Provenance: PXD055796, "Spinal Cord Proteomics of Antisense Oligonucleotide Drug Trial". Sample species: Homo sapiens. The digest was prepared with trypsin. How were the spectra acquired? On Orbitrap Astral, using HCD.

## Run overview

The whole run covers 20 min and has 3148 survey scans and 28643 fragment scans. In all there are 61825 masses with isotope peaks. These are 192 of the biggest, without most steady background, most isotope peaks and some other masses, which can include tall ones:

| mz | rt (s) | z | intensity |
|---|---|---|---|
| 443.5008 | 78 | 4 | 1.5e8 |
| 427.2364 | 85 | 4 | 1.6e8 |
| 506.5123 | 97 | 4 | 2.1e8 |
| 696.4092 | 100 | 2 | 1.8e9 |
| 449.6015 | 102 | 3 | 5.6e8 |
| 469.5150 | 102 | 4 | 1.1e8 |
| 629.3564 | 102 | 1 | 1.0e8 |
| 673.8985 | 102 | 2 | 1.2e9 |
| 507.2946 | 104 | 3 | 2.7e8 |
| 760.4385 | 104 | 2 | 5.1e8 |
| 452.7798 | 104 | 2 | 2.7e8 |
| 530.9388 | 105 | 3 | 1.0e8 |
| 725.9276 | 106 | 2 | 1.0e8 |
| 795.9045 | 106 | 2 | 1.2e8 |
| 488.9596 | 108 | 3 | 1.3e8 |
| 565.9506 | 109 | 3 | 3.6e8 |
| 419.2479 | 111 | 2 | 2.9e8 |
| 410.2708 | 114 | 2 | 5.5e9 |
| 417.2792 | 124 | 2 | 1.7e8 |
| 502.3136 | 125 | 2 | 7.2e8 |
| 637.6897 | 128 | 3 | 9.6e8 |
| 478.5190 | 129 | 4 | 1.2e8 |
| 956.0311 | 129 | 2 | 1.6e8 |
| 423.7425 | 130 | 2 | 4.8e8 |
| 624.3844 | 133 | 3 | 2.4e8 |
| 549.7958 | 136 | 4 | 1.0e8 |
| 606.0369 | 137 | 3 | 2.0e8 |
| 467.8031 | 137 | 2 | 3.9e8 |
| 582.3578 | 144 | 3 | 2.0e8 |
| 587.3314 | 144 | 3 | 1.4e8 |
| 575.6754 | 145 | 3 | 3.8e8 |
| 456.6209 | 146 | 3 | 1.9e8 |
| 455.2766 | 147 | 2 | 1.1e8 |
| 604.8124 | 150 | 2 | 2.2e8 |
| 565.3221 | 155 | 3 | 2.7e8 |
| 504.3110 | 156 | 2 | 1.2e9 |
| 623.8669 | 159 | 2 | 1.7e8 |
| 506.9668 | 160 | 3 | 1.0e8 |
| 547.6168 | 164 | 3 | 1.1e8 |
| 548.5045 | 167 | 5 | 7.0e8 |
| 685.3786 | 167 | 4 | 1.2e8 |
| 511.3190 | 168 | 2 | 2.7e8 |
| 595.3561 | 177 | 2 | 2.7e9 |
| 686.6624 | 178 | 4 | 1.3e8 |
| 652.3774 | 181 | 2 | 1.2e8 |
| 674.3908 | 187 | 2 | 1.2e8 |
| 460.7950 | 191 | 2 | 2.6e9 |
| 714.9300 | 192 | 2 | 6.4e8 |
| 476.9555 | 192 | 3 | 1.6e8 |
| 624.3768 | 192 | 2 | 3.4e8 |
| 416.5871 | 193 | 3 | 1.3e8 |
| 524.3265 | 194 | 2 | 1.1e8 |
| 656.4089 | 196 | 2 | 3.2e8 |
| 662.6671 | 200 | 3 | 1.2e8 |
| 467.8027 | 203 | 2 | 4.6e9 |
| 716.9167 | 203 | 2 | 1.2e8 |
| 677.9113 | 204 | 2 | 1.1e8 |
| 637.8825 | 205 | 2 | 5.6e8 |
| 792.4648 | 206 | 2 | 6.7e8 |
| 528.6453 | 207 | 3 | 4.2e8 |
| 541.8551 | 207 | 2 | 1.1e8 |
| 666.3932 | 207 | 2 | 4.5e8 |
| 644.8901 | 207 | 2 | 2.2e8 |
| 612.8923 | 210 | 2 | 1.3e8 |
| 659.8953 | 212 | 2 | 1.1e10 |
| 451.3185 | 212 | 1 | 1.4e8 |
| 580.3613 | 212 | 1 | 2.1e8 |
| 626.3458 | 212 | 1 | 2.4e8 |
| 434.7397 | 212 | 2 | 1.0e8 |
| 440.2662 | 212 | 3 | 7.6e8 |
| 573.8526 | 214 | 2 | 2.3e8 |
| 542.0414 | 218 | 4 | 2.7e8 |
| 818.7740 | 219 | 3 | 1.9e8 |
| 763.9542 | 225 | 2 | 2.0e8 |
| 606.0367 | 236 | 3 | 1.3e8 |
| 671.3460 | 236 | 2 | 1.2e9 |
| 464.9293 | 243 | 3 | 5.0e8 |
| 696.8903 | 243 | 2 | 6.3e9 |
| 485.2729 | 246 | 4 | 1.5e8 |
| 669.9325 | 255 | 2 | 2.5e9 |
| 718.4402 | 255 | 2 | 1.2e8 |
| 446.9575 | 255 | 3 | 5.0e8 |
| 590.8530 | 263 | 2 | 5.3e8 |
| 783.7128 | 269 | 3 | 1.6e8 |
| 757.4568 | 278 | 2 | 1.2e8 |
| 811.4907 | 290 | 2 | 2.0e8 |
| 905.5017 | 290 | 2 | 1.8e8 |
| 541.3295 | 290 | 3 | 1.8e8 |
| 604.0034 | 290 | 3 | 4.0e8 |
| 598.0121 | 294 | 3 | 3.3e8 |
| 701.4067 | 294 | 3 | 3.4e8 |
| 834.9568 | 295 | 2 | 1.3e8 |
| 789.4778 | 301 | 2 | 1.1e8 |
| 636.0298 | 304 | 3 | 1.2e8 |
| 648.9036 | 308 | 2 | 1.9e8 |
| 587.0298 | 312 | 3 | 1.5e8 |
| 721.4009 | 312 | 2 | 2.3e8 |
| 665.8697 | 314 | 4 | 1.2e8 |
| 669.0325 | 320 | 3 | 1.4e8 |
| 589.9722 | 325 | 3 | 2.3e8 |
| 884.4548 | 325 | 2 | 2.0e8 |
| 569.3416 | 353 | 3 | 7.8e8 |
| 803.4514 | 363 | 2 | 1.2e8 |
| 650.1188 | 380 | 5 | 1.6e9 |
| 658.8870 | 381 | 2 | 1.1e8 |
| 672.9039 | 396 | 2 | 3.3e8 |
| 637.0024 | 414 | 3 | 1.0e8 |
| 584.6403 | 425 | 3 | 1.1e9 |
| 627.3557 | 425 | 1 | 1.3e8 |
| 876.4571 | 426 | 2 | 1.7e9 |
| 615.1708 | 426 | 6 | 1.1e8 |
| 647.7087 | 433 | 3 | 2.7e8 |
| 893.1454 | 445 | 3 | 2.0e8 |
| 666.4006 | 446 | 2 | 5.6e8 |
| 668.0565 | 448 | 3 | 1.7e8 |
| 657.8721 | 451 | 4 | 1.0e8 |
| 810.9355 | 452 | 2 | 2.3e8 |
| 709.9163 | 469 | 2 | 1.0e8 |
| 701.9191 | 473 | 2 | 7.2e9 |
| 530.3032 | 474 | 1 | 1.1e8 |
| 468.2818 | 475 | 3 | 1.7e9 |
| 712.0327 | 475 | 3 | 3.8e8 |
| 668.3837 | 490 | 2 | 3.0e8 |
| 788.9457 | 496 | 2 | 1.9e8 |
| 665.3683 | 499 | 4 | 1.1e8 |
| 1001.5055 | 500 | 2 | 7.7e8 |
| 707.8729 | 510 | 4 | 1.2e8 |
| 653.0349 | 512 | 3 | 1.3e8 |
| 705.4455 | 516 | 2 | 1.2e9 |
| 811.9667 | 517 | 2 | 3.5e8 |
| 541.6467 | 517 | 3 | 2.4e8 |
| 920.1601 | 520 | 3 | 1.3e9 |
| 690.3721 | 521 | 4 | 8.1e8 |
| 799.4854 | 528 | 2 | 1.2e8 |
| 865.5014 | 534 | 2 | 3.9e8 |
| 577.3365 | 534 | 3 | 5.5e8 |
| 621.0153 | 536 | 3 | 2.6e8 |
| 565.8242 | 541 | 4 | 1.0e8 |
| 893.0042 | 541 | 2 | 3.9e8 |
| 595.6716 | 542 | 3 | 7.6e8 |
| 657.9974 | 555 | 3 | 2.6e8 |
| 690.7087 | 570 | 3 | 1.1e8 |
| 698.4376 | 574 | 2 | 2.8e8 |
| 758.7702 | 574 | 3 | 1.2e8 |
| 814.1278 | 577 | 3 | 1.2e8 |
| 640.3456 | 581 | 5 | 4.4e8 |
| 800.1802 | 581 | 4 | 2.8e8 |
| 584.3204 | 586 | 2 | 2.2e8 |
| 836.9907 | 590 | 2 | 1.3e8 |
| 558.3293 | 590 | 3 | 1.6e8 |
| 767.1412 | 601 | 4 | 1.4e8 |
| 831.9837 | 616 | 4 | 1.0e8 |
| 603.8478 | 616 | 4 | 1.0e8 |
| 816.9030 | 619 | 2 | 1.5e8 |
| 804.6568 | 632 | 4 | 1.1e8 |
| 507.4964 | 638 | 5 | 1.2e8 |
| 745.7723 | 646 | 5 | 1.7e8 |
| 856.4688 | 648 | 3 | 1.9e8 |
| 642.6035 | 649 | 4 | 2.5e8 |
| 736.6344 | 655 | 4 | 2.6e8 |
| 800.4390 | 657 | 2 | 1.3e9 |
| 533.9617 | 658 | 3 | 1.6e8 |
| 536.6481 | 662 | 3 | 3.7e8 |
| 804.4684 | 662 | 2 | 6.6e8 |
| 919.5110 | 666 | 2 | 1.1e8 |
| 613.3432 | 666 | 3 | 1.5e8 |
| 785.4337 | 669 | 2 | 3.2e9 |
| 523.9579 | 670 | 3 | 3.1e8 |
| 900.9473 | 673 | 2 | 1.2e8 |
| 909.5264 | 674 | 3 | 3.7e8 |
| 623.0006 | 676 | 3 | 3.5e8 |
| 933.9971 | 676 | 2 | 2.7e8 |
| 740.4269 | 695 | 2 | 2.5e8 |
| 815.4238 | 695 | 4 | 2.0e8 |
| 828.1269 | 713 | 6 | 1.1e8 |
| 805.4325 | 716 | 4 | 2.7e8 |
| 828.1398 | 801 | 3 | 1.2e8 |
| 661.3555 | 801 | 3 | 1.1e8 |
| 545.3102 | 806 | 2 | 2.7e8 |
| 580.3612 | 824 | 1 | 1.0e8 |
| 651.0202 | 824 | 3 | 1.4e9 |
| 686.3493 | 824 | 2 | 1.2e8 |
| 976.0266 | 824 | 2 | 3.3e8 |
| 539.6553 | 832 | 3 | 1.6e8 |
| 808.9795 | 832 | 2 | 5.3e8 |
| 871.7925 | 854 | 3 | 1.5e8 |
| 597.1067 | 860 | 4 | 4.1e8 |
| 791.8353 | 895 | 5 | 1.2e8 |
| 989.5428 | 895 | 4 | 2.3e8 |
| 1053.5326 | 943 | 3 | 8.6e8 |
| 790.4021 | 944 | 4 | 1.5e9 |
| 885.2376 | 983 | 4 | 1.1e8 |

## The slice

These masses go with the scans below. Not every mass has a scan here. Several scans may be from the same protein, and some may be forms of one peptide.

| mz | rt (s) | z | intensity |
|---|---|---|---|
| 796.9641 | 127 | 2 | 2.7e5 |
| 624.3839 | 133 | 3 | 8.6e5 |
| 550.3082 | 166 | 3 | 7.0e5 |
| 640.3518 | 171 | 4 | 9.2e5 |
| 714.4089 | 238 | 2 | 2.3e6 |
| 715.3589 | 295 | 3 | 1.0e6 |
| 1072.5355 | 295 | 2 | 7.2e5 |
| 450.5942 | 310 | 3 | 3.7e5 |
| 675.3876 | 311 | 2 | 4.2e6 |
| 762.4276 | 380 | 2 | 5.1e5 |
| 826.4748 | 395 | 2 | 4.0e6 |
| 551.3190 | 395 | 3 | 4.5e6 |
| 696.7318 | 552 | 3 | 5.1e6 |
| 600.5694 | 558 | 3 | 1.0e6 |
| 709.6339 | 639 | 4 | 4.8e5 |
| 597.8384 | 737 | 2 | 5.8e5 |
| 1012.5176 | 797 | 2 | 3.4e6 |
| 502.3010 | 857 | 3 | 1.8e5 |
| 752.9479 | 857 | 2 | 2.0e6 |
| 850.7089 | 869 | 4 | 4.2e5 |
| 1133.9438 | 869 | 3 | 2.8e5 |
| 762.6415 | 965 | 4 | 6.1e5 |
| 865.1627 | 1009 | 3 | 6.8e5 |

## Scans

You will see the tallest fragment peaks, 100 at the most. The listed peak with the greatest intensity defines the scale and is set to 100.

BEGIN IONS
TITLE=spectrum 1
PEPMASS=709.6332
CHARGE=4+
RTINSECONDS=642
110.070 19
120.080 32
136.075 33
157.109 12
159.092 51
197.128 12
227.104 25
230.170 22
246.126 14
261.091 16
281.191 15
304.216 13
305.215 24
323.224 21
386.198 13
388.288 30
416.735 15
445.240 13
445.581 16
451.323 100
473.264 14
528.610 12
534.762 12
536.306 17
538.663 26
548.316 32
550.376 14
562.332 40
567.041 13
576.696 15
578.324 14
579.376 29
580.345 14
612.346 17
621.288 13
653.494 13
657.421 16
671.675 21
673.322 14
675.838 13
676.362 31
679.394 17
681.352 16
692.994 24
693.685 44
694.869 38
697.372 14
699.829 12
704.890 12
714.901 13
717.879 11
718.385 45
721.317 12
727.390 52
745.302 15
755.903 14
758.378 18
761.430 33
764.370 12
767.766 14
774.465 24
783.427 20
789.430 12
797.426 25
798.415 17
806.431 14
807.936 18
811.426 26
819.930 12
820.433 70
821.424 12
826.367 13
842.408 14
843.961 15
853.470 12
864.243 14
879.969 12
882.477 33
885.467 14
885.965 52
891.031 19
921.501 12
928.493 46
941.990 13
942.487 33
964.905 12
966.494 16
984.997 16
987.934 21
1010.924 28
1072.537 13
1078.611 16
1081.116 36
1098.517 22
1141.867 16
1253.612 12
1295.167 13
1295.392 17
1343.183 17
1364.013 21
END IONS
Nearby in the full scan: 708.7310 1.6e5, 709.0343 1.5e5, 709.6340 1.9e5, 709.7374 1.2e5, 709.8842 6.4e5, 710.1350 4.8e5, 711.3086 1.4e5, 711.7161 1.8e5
Assignments: 159.092: immonium W | 305.215: whole tag | 451.323: y1 | 548.316: b4²⁺ | 579.376: y2 | 612.346: b5²⁺ | 718.385: b7-H2O²⁺ | 727.390: b7²⁺ | 798.415: y10-NH3²⁺ | 811.426: b8-H2O²⁺ | 820.433: b8²⁺ | 885.965: b9²⁺ | 942.487: b10²⁺ | 1072.537: b12²⁺ | 1078.611: b4-NH3
Possible peptides:
1. (tmtpro)-ENDK(tmtpro)QETWMLMELQK(tmtpro)	0.99
Protein: Desmoplakin (DSP, P15924)

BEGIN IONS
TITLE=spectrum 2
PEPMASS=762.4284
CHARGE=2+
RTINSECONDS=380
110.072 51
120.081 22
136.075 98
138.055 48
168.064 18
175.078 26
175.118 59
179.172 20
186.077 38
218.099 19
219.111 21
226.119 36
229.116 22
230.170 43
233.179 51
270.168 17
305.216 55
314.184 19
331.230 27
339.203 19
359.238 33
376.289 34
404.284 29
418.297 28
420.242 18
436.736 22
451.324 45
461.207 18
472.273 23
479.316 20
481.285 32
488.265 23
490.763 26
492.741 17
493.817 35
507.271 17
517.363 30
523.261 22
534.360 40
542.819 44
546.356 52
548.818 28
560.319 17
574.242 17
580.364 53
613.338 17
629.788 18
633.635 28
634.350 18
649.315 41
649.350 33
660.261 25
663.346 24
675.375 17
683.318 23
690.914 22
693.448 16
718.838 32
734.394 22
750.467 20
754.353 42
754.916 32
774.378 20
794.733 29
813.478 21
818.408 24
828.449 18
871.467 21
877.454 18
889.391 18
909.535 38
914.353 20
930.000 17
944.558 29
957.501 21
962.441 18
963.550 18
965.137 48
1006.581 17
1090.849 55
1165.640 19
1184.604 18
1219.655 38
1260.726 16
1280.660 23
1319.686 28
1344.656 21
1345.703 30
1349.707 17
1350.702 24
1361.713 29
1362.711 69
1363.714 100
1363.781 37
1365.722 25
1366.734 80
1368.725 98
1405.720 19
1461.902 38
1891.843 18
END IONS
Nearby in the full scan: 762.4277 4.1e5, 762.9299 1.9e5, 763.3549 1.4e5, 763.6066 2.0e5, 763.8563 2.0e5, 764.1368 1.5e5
Assignments: 120.081: immonium F | 175.118: y1 | 305.216: whole tag | 359.238: y3 | 418.297: b1 | 546.356: b2 | 560.319: y5-NH3 | 877.454: y8
Possible peptides:
1. (tmtpro)-LQTDGQFALAR	0.35
Protein: Spatacsin (SPG11, Q96JI7), if the peptide is right

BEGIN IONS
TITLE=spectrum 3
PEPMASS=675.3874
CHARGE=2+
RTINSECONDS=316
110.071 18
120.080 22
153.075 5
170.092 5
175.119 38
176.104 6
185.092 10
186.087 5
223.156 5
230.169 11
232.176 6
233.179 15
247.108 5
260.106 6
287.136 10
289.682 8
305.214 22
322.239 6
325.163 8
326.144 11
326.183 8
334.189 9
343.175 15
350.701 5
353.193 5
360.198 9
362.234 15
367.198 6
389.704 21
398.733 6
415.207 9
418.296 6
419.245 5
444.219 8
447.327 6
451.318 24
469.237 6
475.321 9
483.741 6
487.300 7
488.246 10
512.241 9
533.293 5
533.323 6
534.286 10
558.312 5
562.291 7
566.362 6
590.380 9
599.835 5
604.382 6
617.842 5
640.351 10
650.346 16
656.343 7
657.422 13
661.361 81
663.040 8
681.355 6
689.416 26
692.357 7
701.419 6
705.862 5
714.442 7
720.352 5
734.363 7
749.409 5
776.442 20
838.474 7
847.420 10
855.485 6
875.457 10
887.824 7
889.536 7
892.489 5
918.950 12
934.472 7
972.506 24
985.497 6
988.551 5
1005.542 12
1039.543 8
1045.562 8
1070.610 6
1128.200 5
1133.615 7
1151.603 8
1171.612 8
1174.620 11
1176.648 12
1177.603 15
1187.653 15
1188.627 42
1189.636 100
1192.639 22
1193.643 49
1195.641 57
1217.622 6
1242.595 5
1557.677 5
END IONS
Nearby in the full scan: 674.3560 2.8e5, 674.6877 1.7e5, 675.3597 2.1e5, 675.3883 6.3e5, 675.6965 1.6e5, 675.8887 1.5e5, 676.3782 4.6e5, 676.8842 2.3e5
Assignments: 175.119: y1 | 287.136: int. TGQ | 305.214: whole tag | 343.175: y3-NH3 | 360.198: y3 | 362.234: b1 | 444.219: y4-NH3 | 447.327: a2 | 475.321: b2 | 661.361: y6 | 689.416: b4 | 776.442: b5 | 875.457: y8 | 889.536: b6 | 988.551: y9
Possible peptides:
1. (tmtpro)-GIVDSITGQR	0.99
Protein: Desmoplakin (DSP, P15924)

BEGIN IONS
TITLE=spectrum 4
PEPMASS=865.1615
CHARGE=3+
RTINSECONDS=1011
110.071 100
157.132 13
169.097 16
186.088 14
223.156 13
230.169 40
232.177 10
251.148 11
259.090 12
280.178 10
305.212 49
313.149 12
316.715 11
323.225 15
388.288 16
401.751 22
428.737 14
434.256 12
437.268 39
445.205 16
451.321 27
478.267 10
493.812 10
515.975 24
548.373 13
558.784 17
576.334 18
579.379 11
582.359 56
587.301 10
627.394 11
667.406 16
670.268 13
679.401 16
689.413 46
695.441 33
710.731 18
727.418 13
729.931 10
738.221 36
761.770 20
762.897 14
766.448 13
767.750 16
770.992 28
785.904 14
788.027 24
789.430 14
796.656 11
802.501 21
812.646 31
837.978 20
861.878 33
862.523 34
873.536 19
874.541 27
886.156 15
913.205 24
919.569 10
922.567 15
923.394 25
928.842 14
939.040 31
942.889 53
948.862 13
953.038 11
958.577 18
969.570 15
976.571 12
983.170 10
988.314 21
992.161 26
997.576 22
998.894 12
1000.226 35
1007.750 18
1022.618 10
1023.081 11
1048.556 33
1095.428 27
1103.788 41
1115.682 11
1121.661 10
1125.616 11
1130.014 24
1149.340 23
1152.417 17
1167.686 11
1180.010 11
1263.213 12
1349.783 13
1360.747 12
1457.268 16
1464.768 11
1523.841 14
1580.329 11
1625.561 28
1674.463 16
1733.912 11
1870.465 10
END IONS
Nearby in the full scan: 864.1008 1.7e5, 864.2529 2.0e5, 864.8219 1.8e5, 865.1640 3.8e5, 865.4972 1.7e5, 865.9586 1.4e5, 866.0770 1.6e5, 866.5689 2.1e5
Assignments: 305.212: whole tag | 434.256: b1 | 451.321: y1 | 576.334: b3 | 582.359: y2 | 689.413: b4 | 695.441: y3 | 802.501: b5 | 873.536: b6 | 922.567: y5 | 953.038: y14²⁺ | 976.571: y6-NH3 | 1115.682: b8 | 1121.661: y7 | 1349.783: y9
Possible peptides:
1. (tmtpro)-EAALLALEEDIQANLIMK(tmtpro)	0.99
Protein: ATPase family gene 2 protein homolog A (AFG2A, Q8NB90)

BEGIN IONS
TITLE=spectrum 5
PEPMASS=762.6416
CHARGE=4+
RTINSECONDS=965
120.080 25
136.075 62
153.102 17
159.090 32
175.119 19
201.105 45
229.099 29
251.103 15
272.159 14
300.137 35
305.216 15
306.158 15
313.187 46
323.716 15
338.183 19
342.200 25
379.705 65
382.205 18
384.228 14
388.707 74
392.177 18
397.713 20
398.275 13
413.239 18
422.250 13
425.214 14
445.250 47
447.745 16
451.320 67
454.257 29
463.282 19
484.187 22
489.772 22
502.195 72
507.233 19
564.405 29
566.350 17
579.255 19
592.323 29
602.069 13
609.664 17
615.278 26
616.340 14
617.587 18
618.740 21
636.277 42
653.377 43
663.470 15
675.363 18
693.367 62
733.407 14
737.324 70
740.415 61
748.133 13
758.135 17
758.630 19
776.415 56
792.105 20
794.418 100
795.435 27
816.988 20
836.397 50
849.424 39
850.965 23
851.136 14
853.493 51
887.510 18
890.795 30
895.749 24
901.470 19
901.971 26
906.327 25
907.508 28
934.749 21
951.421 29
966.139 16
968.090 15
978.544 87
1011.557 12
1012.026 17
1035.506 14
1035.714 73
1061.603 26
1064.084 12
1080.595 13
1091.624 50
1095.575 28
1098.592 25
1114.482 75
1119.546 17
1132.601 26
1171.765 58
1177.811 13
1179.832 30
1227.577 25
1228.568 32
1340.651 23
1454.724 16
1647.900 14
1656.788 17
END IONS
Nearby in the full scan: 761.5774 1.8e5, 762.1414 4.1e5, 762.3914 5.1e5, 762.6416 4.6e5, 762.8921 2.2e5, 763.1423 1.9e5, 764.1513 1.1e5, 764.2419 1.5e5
Assignments: 136.075: immonium Y | 175.119: y1 | 300.137: int. PMA | 305.216: whole tag | 306.158: y2 | 342.200: int. DLL | 463.282: b2 | 502.195: int. PMASD | 507.233: y4 | 592.323: b3 | 615.278: int. PMASDL | 636.277: y5 | 675.363: b4-H2O | 693.367: b4 | 737.324: y6 | 776.415: b5-H2O | 794.418: b5 | 836.397: y7 | 907.508: b6 | 951.421: y8 | 978.544: b7 | 1091.624: b8 | 1114.482: y9 | 1227.577: y10 | 1340.651: y11
Possible peptides:
1. (tmtpro)-GTETTLALPMASDLLLYDVTENSMR with an M+2 precursor	0.99
Protein: Collagen alpha-1(XIV) chain (COL14A1, Q05707)

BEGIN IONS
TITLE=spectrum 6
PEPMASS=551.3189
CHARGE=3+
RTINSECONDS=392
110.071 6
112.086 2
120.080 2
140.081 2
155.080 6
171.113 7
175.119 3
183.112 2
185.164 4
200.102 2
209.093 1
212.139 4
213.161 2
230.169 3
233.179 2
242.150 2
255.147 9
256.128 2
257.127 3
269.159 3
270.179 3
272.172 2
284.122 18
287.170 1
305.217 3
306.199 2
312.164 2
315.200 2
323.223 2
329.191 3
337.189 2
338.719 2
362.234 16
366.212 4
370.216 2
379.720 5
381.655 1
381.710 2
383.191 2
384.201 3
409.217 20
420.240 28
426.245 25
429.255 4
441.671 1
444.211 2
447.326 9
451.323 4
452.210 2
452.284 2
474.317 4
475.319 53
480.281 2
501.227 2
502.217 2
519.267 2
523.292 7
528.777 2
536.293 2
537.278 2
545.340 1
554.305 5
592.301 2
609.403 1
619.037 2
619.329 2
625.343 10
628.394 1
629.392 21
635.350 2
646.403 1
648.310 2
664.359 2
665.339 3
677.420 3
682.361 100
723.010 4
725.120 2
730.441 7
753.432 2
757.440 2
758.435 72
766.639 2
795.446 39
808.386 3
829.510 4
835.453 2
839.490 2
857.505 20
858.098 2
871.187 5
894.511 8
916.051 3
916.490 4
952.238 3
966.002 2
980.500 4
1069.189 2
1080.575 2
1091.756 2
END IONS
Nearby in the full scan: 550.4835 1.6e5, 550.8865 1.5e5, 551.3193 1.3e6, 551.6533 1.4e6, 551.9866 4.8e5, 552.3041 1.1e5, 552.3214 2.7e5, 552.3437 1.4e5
Assignments: 112.086: immonium R-NH3 | 155.080: int. PG | 171.113: int. LG | 175.119: y1 | 185.164: int. VL-CO | 200.102: int. AQ | 213.161: int. VL | 242.150: int. LGA | 255.147: y2-NH3 | 270.179: int. VLG | 272.172: y2 | 284.122: int. PGE | 312.164: y3-NH3 | 329.191: y3 | 362.234: b1 | 383.191: int. PGEV | 409.217: y4-NH3 | 426.245: y4 | 447.326: a2 | 475.319: b2 | 537.278: y5-NH3 | 554.305: y5 | 625.343: y6 | 629.392: b4 | 665.339: y7-NH3 | 682.361: y7 | 730.441: a5 | 758.435: b5 | 795.446: y8 | 829.510: a6 | 839.490: b6-H2O | 857.505: b6 | 894.511: y9 | 1080.575: y11
Possible peptides:
1. (tmtpro)-GLPGEVLGAQPGPR	0.99
Protein: Collagen alpha-2(IV) chain (COL4A2, P08572)

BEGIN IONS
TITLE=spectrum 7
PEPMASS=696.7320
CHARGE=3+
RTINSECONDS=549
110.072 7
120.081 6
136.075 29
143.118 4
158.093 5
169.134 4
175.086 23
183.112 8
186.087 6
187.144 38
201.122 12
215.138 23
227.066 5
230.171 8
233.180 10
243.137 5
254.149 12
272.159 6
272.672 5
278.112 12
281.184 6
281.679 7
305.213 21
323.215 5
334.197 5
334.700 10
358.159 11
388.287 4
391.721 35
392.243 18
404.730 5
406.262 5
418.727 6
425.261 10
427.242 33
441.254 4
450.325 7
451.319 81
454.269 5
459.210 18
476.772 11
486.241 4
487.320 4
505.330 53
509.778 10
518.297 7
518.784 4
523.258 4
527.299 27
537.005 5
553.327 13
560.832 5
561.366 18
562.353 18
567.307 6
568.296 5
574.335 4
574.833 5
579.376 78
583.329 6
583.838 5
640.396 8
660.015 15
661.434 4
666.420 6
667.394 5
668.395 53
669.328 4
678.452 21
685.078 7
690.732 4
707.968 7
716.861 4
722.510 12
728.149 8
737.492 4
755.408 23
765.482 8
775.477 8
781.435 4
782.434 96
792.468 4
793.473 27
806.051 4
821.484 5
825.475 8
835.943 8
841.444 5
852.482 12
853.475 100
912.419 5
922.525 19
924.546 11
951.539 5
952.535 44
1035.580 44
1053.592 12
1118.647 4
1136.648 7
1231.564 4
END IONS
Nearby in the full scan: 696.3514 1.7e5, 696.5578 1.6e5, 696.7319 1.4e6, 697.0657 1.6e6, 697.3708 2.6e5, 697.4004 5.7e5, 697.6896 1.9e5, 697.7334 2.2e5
Assignments: 136.075: immonium Y | 158.093: int. NA-CO | 183.112: int. VT-H2O | 186.087: int. NA | 187.144: int. TI-CO | 201.122: int. VT | 215.138: int. TI | 254.149: int. AVT-H2O | 272.159: int. AVT | 278.112: int. YN | 281.679: y2-NH3²⁺ | 305.213: whole tag | 358.159: int. IED | 392.243: b1 | 451.319: y1 | 459.210: int. TIED | 487.320: b2-H2O | 505.330: b2 | 518.297: y6²⁺ | 561.366: y2-H2O | 562.353: y2-NH3 | 579.376: y2 | 640.396: a3 | 661.434: y3-NH3 | 668.395: b3 | 678.452: y3 | 690.732: p-H2O³⁺ | 775.477: y4-H2O | 782.434: b4 | 793.473: y4 | 825.475: a5 | 853.475: b5 | 922.525: y5 | 924.546: a6 | 952.535: b6 | 1035.580: y6 | 1053.592: b7 | 1118.647: y7-H2O | 1136.648: y7
Possible peptides:
1. (tmtpro)-SLYNAVTIEDVQK(tmtpro)	0.99
Protein: Phosphoserine aminotransferase (PSAT1, Q9Y617)

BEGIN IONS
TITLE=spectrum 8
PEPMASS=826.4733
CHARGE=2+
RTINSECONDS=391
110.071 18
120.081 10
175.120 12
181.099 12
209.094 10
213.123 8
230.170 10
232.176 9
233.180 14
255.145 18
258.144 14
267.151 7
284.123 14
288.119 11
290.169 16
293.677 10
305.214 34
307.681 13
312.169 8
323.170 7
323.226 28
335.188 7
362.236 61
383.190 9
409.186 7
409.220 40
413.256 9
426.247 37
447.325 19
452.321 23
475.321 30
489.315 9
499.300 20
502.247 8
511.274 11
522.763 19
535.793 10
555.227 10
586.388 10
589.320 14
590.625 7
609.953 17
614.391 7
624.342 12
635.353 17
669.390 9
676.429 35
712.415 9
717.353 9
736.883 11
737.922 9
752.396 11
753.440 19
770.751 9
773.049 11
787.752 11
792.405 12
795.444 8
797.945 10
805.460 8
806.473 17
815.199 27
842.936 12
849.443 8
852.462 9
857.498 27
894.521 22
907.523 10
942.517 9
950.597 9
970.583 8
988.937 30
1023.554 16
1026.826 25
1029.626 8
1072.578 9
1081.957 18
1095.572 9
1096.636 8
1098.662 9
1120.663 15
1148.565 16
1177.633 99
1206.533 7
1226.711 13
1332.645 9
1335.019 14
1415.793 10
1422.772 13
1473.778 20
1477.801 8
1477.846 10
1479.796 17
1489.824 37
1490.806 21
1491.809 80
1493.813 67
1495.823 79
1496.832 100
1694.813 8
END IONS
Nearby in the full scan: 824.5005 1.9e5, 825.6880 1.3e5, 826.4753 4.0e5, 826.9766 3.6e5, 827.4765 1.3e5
Same neutral mass as scan 6, in a different charge state and at about the same time. Recurring here: scan 6's b1, b2, b6, y1, y4, y8 and y9.
Assignments: 175.120: y1 | 255.145: y2-NH3 | 284.123: int. PGE | 305.214: whole tag | 312.169: y3-NH3 | 362.236: b1 | 409.220: y4-NH3 | 426.247: y4 | 447.325: a2 | 475.321: b2 | 589.320: y12²⁺ | 795.444: y8 | 857.498: b6 | 894.521: y9 | 970.583: b7 | 1023.554: y10 | 1098.662: b9 | 1177.633: y12 | 1226.711: b10 | 1477.846: b13
Possible peptides:
1. (tmtpro)-GLPGEVLGAQPGPR	0.99
Protein: Collagen alpha-2(IV) chain (COL4A2, P08572)

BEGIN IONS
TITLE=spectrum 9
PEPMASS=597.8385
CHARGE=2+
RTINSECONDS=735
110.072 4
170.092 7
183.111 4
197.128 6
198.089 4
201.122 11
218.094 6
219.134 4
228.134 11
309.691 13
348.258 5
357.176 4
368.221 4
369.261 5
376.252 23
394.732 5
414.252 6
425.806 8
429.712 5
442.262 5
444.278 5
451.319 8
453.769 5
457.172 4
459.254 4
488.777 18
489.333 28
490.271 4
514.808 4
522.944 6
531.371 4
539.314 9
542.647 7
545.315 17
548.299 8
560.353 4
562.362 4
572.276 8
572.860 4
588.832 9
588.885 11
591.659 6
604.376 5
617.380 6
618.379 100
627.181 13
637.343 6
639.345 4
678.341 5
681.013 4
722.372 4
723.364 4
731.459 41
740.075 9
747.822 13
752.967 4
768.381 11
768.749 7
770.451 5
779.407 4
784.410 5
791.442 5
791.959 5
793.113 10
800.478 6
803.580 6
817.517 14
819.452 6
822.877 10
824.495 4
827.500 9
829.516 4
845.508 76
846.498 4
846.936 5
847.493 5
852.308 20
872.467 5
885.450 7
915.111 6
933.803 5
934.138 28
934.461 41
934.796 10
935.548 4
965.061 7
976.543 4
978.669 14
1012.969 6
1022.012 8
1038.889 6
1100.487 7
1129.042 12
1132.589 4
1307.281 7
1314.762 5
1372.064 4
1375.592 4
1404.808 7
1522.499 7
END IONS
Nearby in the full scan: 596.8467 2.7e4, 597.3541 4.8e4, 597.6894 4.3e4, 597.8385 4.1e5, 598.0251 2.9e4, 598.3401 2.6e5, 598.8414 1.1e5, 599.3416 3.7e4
Assignments: 201.122: y2-H2O | 219.134: y2 | 348.258: a1 | 357.176: int. ELN | 376.252: b1 | 489.333: b2 | 588.832: p-H2O²⁺ | 618.379: b3 | 731.459: b4 | 827.500: b5-H2O | 845.508: b5 | 976.543: b6
Possible peptides:
1. (tmtpro)-ALELNMLS	0.98
Protein: Phosphoserine aminotransferase (PSAT1, Q9Y617)

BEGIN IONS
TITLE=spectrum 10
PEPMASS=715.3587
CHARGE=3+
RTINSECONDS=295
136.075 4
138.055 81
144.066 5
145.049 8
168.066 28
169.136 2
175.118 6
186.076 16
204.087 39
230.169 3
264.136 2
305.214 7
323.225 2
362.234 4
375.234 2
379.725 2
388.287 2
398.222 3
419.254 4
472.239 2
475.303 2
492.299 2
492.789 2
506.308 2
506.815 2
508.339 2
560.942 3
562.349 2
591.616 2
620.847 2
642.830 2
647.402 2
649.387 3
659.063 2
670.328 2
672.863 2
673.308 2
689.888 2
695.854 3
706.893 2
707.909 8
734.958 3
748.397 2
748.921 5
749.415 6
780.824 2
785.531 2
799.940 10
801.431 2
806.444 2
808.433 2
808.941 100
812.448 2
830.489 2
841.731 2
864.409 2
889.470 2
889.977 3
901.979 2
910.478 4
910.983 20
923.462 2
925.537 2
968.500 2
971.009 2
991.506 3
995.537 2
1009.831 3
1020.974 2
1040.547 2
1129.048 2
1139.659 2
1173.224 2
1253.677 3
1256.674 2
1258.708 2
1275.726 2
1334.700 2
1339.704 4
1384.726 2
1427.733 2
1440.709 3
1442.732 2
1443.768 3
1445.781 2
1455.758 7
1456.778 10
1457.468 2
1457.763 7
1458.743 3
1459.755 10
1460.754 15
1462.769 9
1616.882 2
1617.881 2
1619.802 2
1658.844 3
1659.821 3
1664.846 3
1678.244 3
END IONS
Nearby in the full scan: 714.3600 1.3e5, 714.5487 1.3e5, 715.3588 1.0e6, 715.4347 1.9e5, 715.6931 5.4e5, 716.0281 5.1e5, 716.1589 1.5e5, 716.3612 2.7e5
Assignments: 136.075: immonium Y | 138.055: HexNAc fragment | 144.066: HexNAc fragment | 168.066: HexNAc-2H2O | 175.118: y1 | 186.076: HexNAc-H2O | 204.087: HexNAc | 305.214: whole tag | 362.234: b1 | 375.234: y3 | 562.349: b3 | 649.387: b4 | 748.397: y6-NH3 | 808.941: Y1²⁺ | 812.448: b5 | 910.478: Y2²⁺ | 925.537: b6 | 991.506: Y3²⁺ | 1616.882: Y1 | 1617.881: Y1 M+1
Possible peptides:
1. (tmtpro)-GSLSYLN(HexNAc2Hex2)VTR	0.90
Protein: Cathepsin D (CTSD, P07339)

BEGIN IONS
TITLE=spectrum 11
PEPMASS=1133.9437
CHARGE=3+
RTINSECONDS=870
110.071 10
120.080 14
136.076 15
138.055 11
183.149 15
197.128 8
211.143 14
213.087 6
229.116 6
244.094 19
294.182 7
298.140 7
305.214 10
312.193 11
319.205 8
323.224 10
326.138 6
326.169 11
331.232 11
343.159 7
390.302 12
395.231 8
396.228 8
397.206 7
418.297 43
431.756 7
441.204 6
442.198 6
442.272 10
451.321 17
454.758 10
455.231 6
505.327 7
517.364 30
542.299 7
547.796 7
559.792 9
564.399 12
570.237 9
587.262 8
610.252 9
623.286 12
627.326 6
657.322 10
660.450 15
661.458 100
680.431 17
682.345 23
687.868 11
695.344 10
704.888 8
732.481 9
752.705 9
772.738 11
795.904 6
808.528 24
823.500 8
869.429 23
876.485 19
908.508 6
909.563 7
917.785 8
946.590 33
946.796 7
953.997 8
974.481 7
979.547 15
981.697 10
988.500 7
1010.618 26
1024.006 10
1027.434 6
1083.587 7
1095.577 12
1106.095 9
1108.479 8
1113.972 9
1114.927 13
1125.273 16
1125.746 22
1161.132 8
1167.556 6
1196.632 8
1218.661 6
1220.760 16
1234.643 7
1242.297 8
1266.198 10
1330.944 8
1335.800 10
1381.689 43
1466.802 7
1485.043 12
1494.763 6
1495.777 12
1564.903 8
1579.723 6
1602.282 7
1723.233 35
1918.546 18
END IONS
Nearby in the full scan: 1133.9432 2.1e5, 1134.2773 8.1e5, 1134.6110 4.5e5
Assignments: 120.080: immonium F | 136.076: immonium Y | 244.094: int. ADG | 294.182: int. PIT-H2O | 305.214: whole tag | 312.193: int. PIT | 326.169: int. DPI | 331.232: y3²⁺ | 343.159: int. NEV | 390.302: a1 | 418.297: b1 | 451.321: y1 | 517.364: b2 | 564.399: y2 | 661.458: y3 | 680.431: b3 | 808.528: y4 | 908.508: b5 | 909.563: y5 | 979.547: b6 | 1010.618: y6 | 1220.760: y8 | 1234.643: b9-H2O | 1335.800: y9 | 1381.689: b10 | 1494.763: b11
Possible peptides:
1. (tmtpro)-IVYNNADGTEINEVEVDPITTFPLK(tmtpro)	0.99
Protein: Collagen alpha-1(XIV) chain (COL14A1, Q05707)

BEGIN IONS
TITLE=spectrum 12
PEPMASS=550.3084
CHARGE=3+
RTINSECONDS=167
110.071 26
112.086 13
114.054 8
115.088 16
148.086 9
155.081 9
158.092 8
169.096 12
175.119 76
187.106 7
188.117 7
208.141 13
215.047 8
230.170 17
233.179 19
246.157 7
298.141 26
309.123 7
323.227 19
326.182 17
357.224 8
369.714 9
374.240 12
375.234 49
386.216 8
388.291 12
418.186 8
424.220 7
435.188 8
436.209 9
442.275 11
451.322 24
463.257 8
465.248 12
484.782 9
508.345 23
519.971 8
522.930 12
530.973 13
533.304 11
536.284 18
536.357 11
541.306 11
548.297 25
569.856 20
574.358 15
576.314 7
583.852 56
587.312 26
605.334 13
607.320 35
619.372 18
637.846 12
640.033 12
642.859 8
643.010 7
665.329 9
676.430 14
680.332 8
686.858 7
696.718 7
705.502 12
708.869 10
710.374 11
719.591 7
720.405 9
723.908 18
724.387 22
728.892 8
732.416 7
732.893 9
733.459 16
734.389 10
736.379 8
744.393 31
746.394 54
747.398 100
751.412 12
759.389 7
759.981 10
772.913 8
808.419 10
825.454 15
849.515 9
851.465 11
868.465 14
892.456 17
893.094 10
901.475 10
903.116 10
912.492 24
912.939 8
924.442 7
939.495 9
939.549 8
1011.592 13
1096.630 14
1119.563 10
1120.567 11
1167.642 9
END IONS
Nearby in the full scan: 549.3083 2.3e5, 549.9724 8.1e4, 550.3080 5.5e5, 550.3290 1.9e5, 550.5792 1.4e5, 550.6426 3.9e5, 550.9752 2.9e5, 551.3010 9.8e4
Assignments: 112.086: immonium R-NH3 | 158.092: y1-NH3 | 175.119: y1 | 357.224: y3-H2O | 375.234: y3 | 465.248: b1 | 536.284: b2 | 587.312: y5 | 607.320: b3 | 637.846: b9²⁺ | 720.405: b4 | 728.892: b11-H2O²⁺ | 825.454: y7-NH3 | 912.492: y8-NH3 | 1167.642: y11-NH3
Possible peptides:
1. (tmtpro)-C(cam)AALSVRPDTVR	0.99
Protein: Tyrosine-protein phosphatase non-receptor type 23 (PTPN23, Q9H3S7)

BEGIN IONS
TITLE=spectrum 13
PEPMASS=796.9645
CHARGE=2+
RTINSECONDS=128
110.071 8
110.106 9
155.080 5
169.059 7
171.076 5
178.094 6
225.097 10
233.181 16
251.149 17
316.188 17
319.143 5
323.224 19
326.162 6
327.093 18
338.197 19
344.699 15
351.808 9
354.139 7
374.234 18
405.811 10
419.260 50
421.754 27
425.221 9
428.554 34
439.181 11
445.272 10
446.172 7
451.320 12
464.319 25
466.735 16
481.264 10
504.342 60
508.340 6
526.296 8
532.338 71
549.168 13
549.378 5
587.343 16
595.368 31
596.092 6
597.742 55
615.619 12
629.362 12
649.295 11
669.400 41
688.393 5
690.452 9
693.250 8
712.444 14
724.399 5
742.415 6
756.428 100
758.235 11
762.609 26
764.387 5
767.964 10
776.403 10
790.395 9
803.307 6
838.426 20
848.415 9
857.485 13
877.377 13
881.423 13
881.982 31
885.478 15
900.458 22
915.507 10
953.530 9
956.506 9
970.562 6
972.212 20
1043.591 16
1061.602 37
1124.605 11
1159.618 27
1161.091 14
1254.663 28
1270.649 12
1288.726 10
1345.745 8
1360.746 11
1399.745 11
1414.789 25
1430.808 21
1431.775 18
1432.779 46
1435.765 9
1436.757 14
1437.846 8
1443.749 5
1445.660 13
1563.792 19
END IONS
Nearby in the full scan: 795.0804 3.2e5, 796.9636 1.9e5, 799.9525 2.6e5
Assignments: 110.071: immonium H | 354.139: int. HSE | 419.260: b1 | 451.320: y1 | 504.342: a2 | 508.340: y2 | 532.338: b2 | 595.368: y3 | 669.400: b3 | 690.452: y4-H2O | 756.428: b4 | 857.485: a5 | 885.478: b5 | 1043.591: y7-H2O | 1061.602: y7 | 1124.605: b8-H2O
Possible peptides:
1. (tmtpro)-NLHSEISGK(tmtpro)	0.99
Protein: Desmoplakin (DSP, P15924)

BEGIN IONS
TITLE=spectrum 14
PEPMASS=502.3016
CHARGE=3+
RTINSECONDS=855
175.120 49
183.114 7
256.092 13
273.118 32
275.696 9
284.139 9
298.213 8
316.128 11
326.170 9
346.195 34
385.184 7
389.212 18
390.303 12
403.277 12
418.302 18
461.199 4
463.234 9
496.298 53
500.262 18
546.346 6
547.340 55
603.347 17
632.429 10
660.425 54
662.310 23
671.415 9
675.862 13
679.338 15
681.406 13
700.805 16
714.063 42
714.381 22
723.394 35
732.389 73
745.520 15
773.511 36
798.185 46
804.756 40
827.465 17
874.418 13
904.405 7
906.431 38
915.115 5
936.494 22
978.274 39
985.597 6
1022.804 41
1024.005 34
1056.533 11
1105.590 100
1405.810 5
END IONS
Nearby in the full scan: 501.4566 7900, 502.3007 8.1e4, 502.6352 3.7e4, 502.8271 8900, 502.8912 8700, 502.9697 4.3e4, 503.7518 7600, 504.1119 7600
Assignments: 175.120: y1 | 273.118: y2-NH3 | 389.212: y3 | 390.303: a1 | 418.302: b1 | 496.298: p-H2O³⁺ | 547.340: b2 | 603.347: y5 | 632.429: a3 | 660.425: b3 | 714.381: y6-H2O | 732.389: y6 | 745.520: a4 | 773.511: b4 | 827.465: y7-H2O | 985.597: b6-H2O
Possible peptides:
1. (tmtpro)-LEILETIVDR	0.99
Protein: 5'-AMP-activated protein kinase subunit gamma-2 (PRKAG2, Q9UGJ0)

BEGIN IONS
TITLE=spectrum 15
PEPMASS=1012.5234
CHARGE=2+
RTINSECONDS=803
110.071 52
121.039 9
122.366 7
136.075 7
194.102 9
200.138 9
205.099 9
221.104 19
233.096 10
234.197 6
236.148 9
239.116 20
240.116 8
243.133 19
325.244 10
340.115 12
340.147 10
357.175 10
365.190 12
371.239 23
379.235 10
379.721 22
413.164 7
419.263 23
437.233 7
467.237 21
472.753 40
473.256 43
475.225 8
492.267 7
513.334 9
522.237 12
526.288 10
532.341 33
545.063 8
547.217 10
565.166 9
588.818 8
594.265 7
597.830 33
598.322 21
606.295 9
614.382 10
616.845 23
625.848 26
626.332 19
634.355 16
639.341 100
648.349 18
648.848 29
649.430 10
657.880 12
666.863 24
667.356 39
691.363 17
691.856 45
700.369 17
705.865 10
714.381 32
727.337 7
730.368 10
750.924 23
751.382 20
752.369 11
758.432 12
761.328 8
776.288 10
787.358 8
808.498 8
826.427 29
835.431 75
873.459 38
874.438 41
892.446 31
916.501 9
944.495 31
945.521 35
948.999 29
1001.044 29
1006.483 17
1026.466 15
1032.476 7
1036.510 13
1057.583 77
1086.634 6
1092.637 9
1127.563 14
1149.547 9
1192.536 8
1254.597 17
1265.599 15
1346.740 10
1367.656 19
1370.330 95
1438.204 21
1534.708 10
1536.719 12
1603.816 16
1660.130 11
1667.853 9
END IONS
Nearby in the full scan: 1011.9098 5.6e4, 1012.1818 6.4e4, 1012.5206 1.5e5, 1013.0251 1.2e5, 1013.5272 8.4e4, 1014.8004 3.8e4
Assignments: none made
Possible peptides: unidentified

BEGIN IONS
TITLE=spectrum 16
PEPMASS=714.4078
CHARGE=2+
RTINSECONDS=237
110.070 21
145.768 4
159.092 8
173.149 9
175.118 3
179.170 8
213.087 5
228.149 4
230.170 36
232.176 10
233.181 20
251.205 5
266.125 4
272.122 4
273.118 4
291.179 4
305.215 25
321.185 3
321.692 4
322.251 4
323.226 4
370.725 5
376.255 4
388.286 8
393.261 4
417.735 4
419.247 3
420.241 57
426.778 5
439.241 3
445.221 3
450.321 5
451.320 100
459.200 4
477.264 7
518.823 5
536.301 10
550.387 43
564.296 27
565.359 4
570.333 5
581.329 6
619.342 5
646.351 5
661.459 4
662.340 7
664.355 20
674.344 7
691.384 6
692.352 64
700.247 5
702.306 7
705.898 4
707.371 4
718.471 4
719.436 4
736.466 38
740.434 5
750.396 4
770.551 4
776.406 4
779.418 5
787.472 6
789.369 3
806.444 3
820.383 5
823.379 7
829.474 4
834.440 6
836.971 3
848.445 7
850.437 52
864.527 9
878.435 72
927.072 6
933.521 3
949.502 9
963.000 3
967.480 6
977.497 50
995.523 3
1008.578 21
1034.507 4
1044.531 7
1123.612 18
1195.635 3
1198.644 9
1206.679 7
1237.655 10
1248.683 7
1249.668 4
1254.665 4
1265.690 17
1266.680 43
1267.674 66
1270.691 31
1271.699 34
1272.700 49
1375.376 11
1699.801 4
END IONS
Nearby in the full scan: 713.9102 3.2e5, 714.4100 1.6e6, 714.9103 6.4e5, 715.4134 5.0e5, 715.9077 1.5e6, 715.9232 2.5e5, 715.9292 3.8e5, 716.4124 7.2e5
Assignments: 159.092: immonium W | 273.118: int. GSQ | 305.215: whole tag | 420.241: b1 | 451.320: y1 | 459.200: int. GSQW | 477.264: b2 | 536.301: a3 | 550.387: y2 | 564.296: b3 | 664.355: a4 | 674.344: b4-H2O | 692.352: b4 | 705.898: p-NH3²⁺ | 719.436: y3-NH3 | 736.466: y3 | 850.437: a5 | 864.527: y4 | 878.435: b5 | 949.502: a6 | 977.497: b6 | 1008.578: y6
Possible peptides:
1. (tmtpro)-N(deam)GSQWVK(tmtpro)	0.99
Protein: Actin-related protein 2/3 complex subunit 1A (ARPC1A, Q92747)

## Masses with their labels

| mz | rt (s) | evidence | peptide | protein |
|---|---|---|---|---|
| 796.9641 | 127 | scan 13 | (tmtpro)-NLHSEISGK(tmtpro) | DSP |
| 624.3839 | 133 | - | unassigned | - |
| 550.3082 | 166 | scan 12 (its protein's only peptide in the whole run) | (tmtpro)-C(cam)AALSVRPDTVR | PTPN23 (rests on one peptide) |
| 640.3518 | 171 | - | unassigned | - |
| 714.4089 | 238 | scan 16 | (tmtpro)-N(deam)GSQWVK(tmtpro) | ARPC1A |
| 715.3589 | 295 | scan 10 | (tmtpro)-GSLSYLN(HexNAc2Hex2)VTR | CTSD |
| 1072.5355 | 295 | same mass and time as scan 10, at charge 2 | (tmtpro)-GSLSYLN(HexNAc2Hex2)VTR | CTSD |
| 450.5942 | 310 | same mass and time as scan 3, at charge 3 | (tmtpro)-GIVDSITGQR | DSP |
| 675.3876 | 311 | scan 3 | (tmtpro)-GIVDSITGQR | DSP |
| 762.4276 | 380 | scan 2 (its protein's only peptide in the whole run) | (tmtpro)-LQTDGQFALAR (only a guess) | SPG11, if the peptide is right (rests on one peptide) |
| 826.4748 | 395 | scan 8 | (tmtpro)-GLPGEVLGAQPGPR | COL4A2 |
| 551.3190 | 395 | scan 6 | (tmtpro)-GLPGEVLGAQPGPR | COL4A2 |
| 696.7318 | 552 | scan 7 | (tmtpro)-SLYNAVTIEDVQK(tmtpro) | PSAT1 |
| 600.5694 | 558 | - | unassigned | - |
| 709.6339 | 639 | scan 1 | (tmtpro)-ENDK(tmtpro)QETWMLMELQK(tmtpro) | DSP |
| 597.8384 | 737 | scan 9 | (tmtpro)-ALELNMLS | PSAT1 |
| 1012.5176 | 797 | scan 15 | unassigned | - |
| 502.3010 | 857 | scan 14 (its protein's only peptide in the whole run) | (tmtpro)-LEILETIVDR | PRKAG2 (rests on one peptide) |
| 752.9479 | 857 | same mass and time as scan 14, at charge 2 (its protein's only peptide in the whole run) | (tmtpro)-LEILETIVDR | PRKAG2 (rests on one peptide) |
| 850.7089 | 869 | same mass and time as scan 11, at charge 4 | (tmtpro)-IVYNNADGTEINEVEVDPITTFPLK(tmtpro) | COL14A1 |
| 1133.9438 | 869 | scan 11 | (tmtpro)-IVYNNADGTEINEVEVDPITTFPLK(tmtpro) | COL14A1 |
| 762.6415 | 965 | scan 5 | (tmtpro)-GTETTLALPMASDLLLYDVTENSMR with an M+2 precursor | COL14A1 |
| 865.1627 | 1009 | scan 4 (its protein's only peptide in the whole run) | (tmtpro)-EAALLALEEDIQANLIMK(tmtpro) | AFG2A (rests on one peptide) |

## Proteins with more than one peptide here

- Scans 1, 3 and 13: 3 peptides of Desmoplakin (DSP, P15924). These scans cover residues 660-674, 932-940 and 2640-2649 of its 2871 residues.
- Scans 5 and 11: 2 peptides of Collagen alpha-1(XIV) chain (COL14A1, Q05707). These scans cover residues 436-460 and 567-591 of its 1796 residues.
- Scans 7 and 9: 2 peptides of Phosphoserine aminotransferase (PSAT1, Q9Y617). These scans cover residues 324-331 and 344-356 of its 370 residues.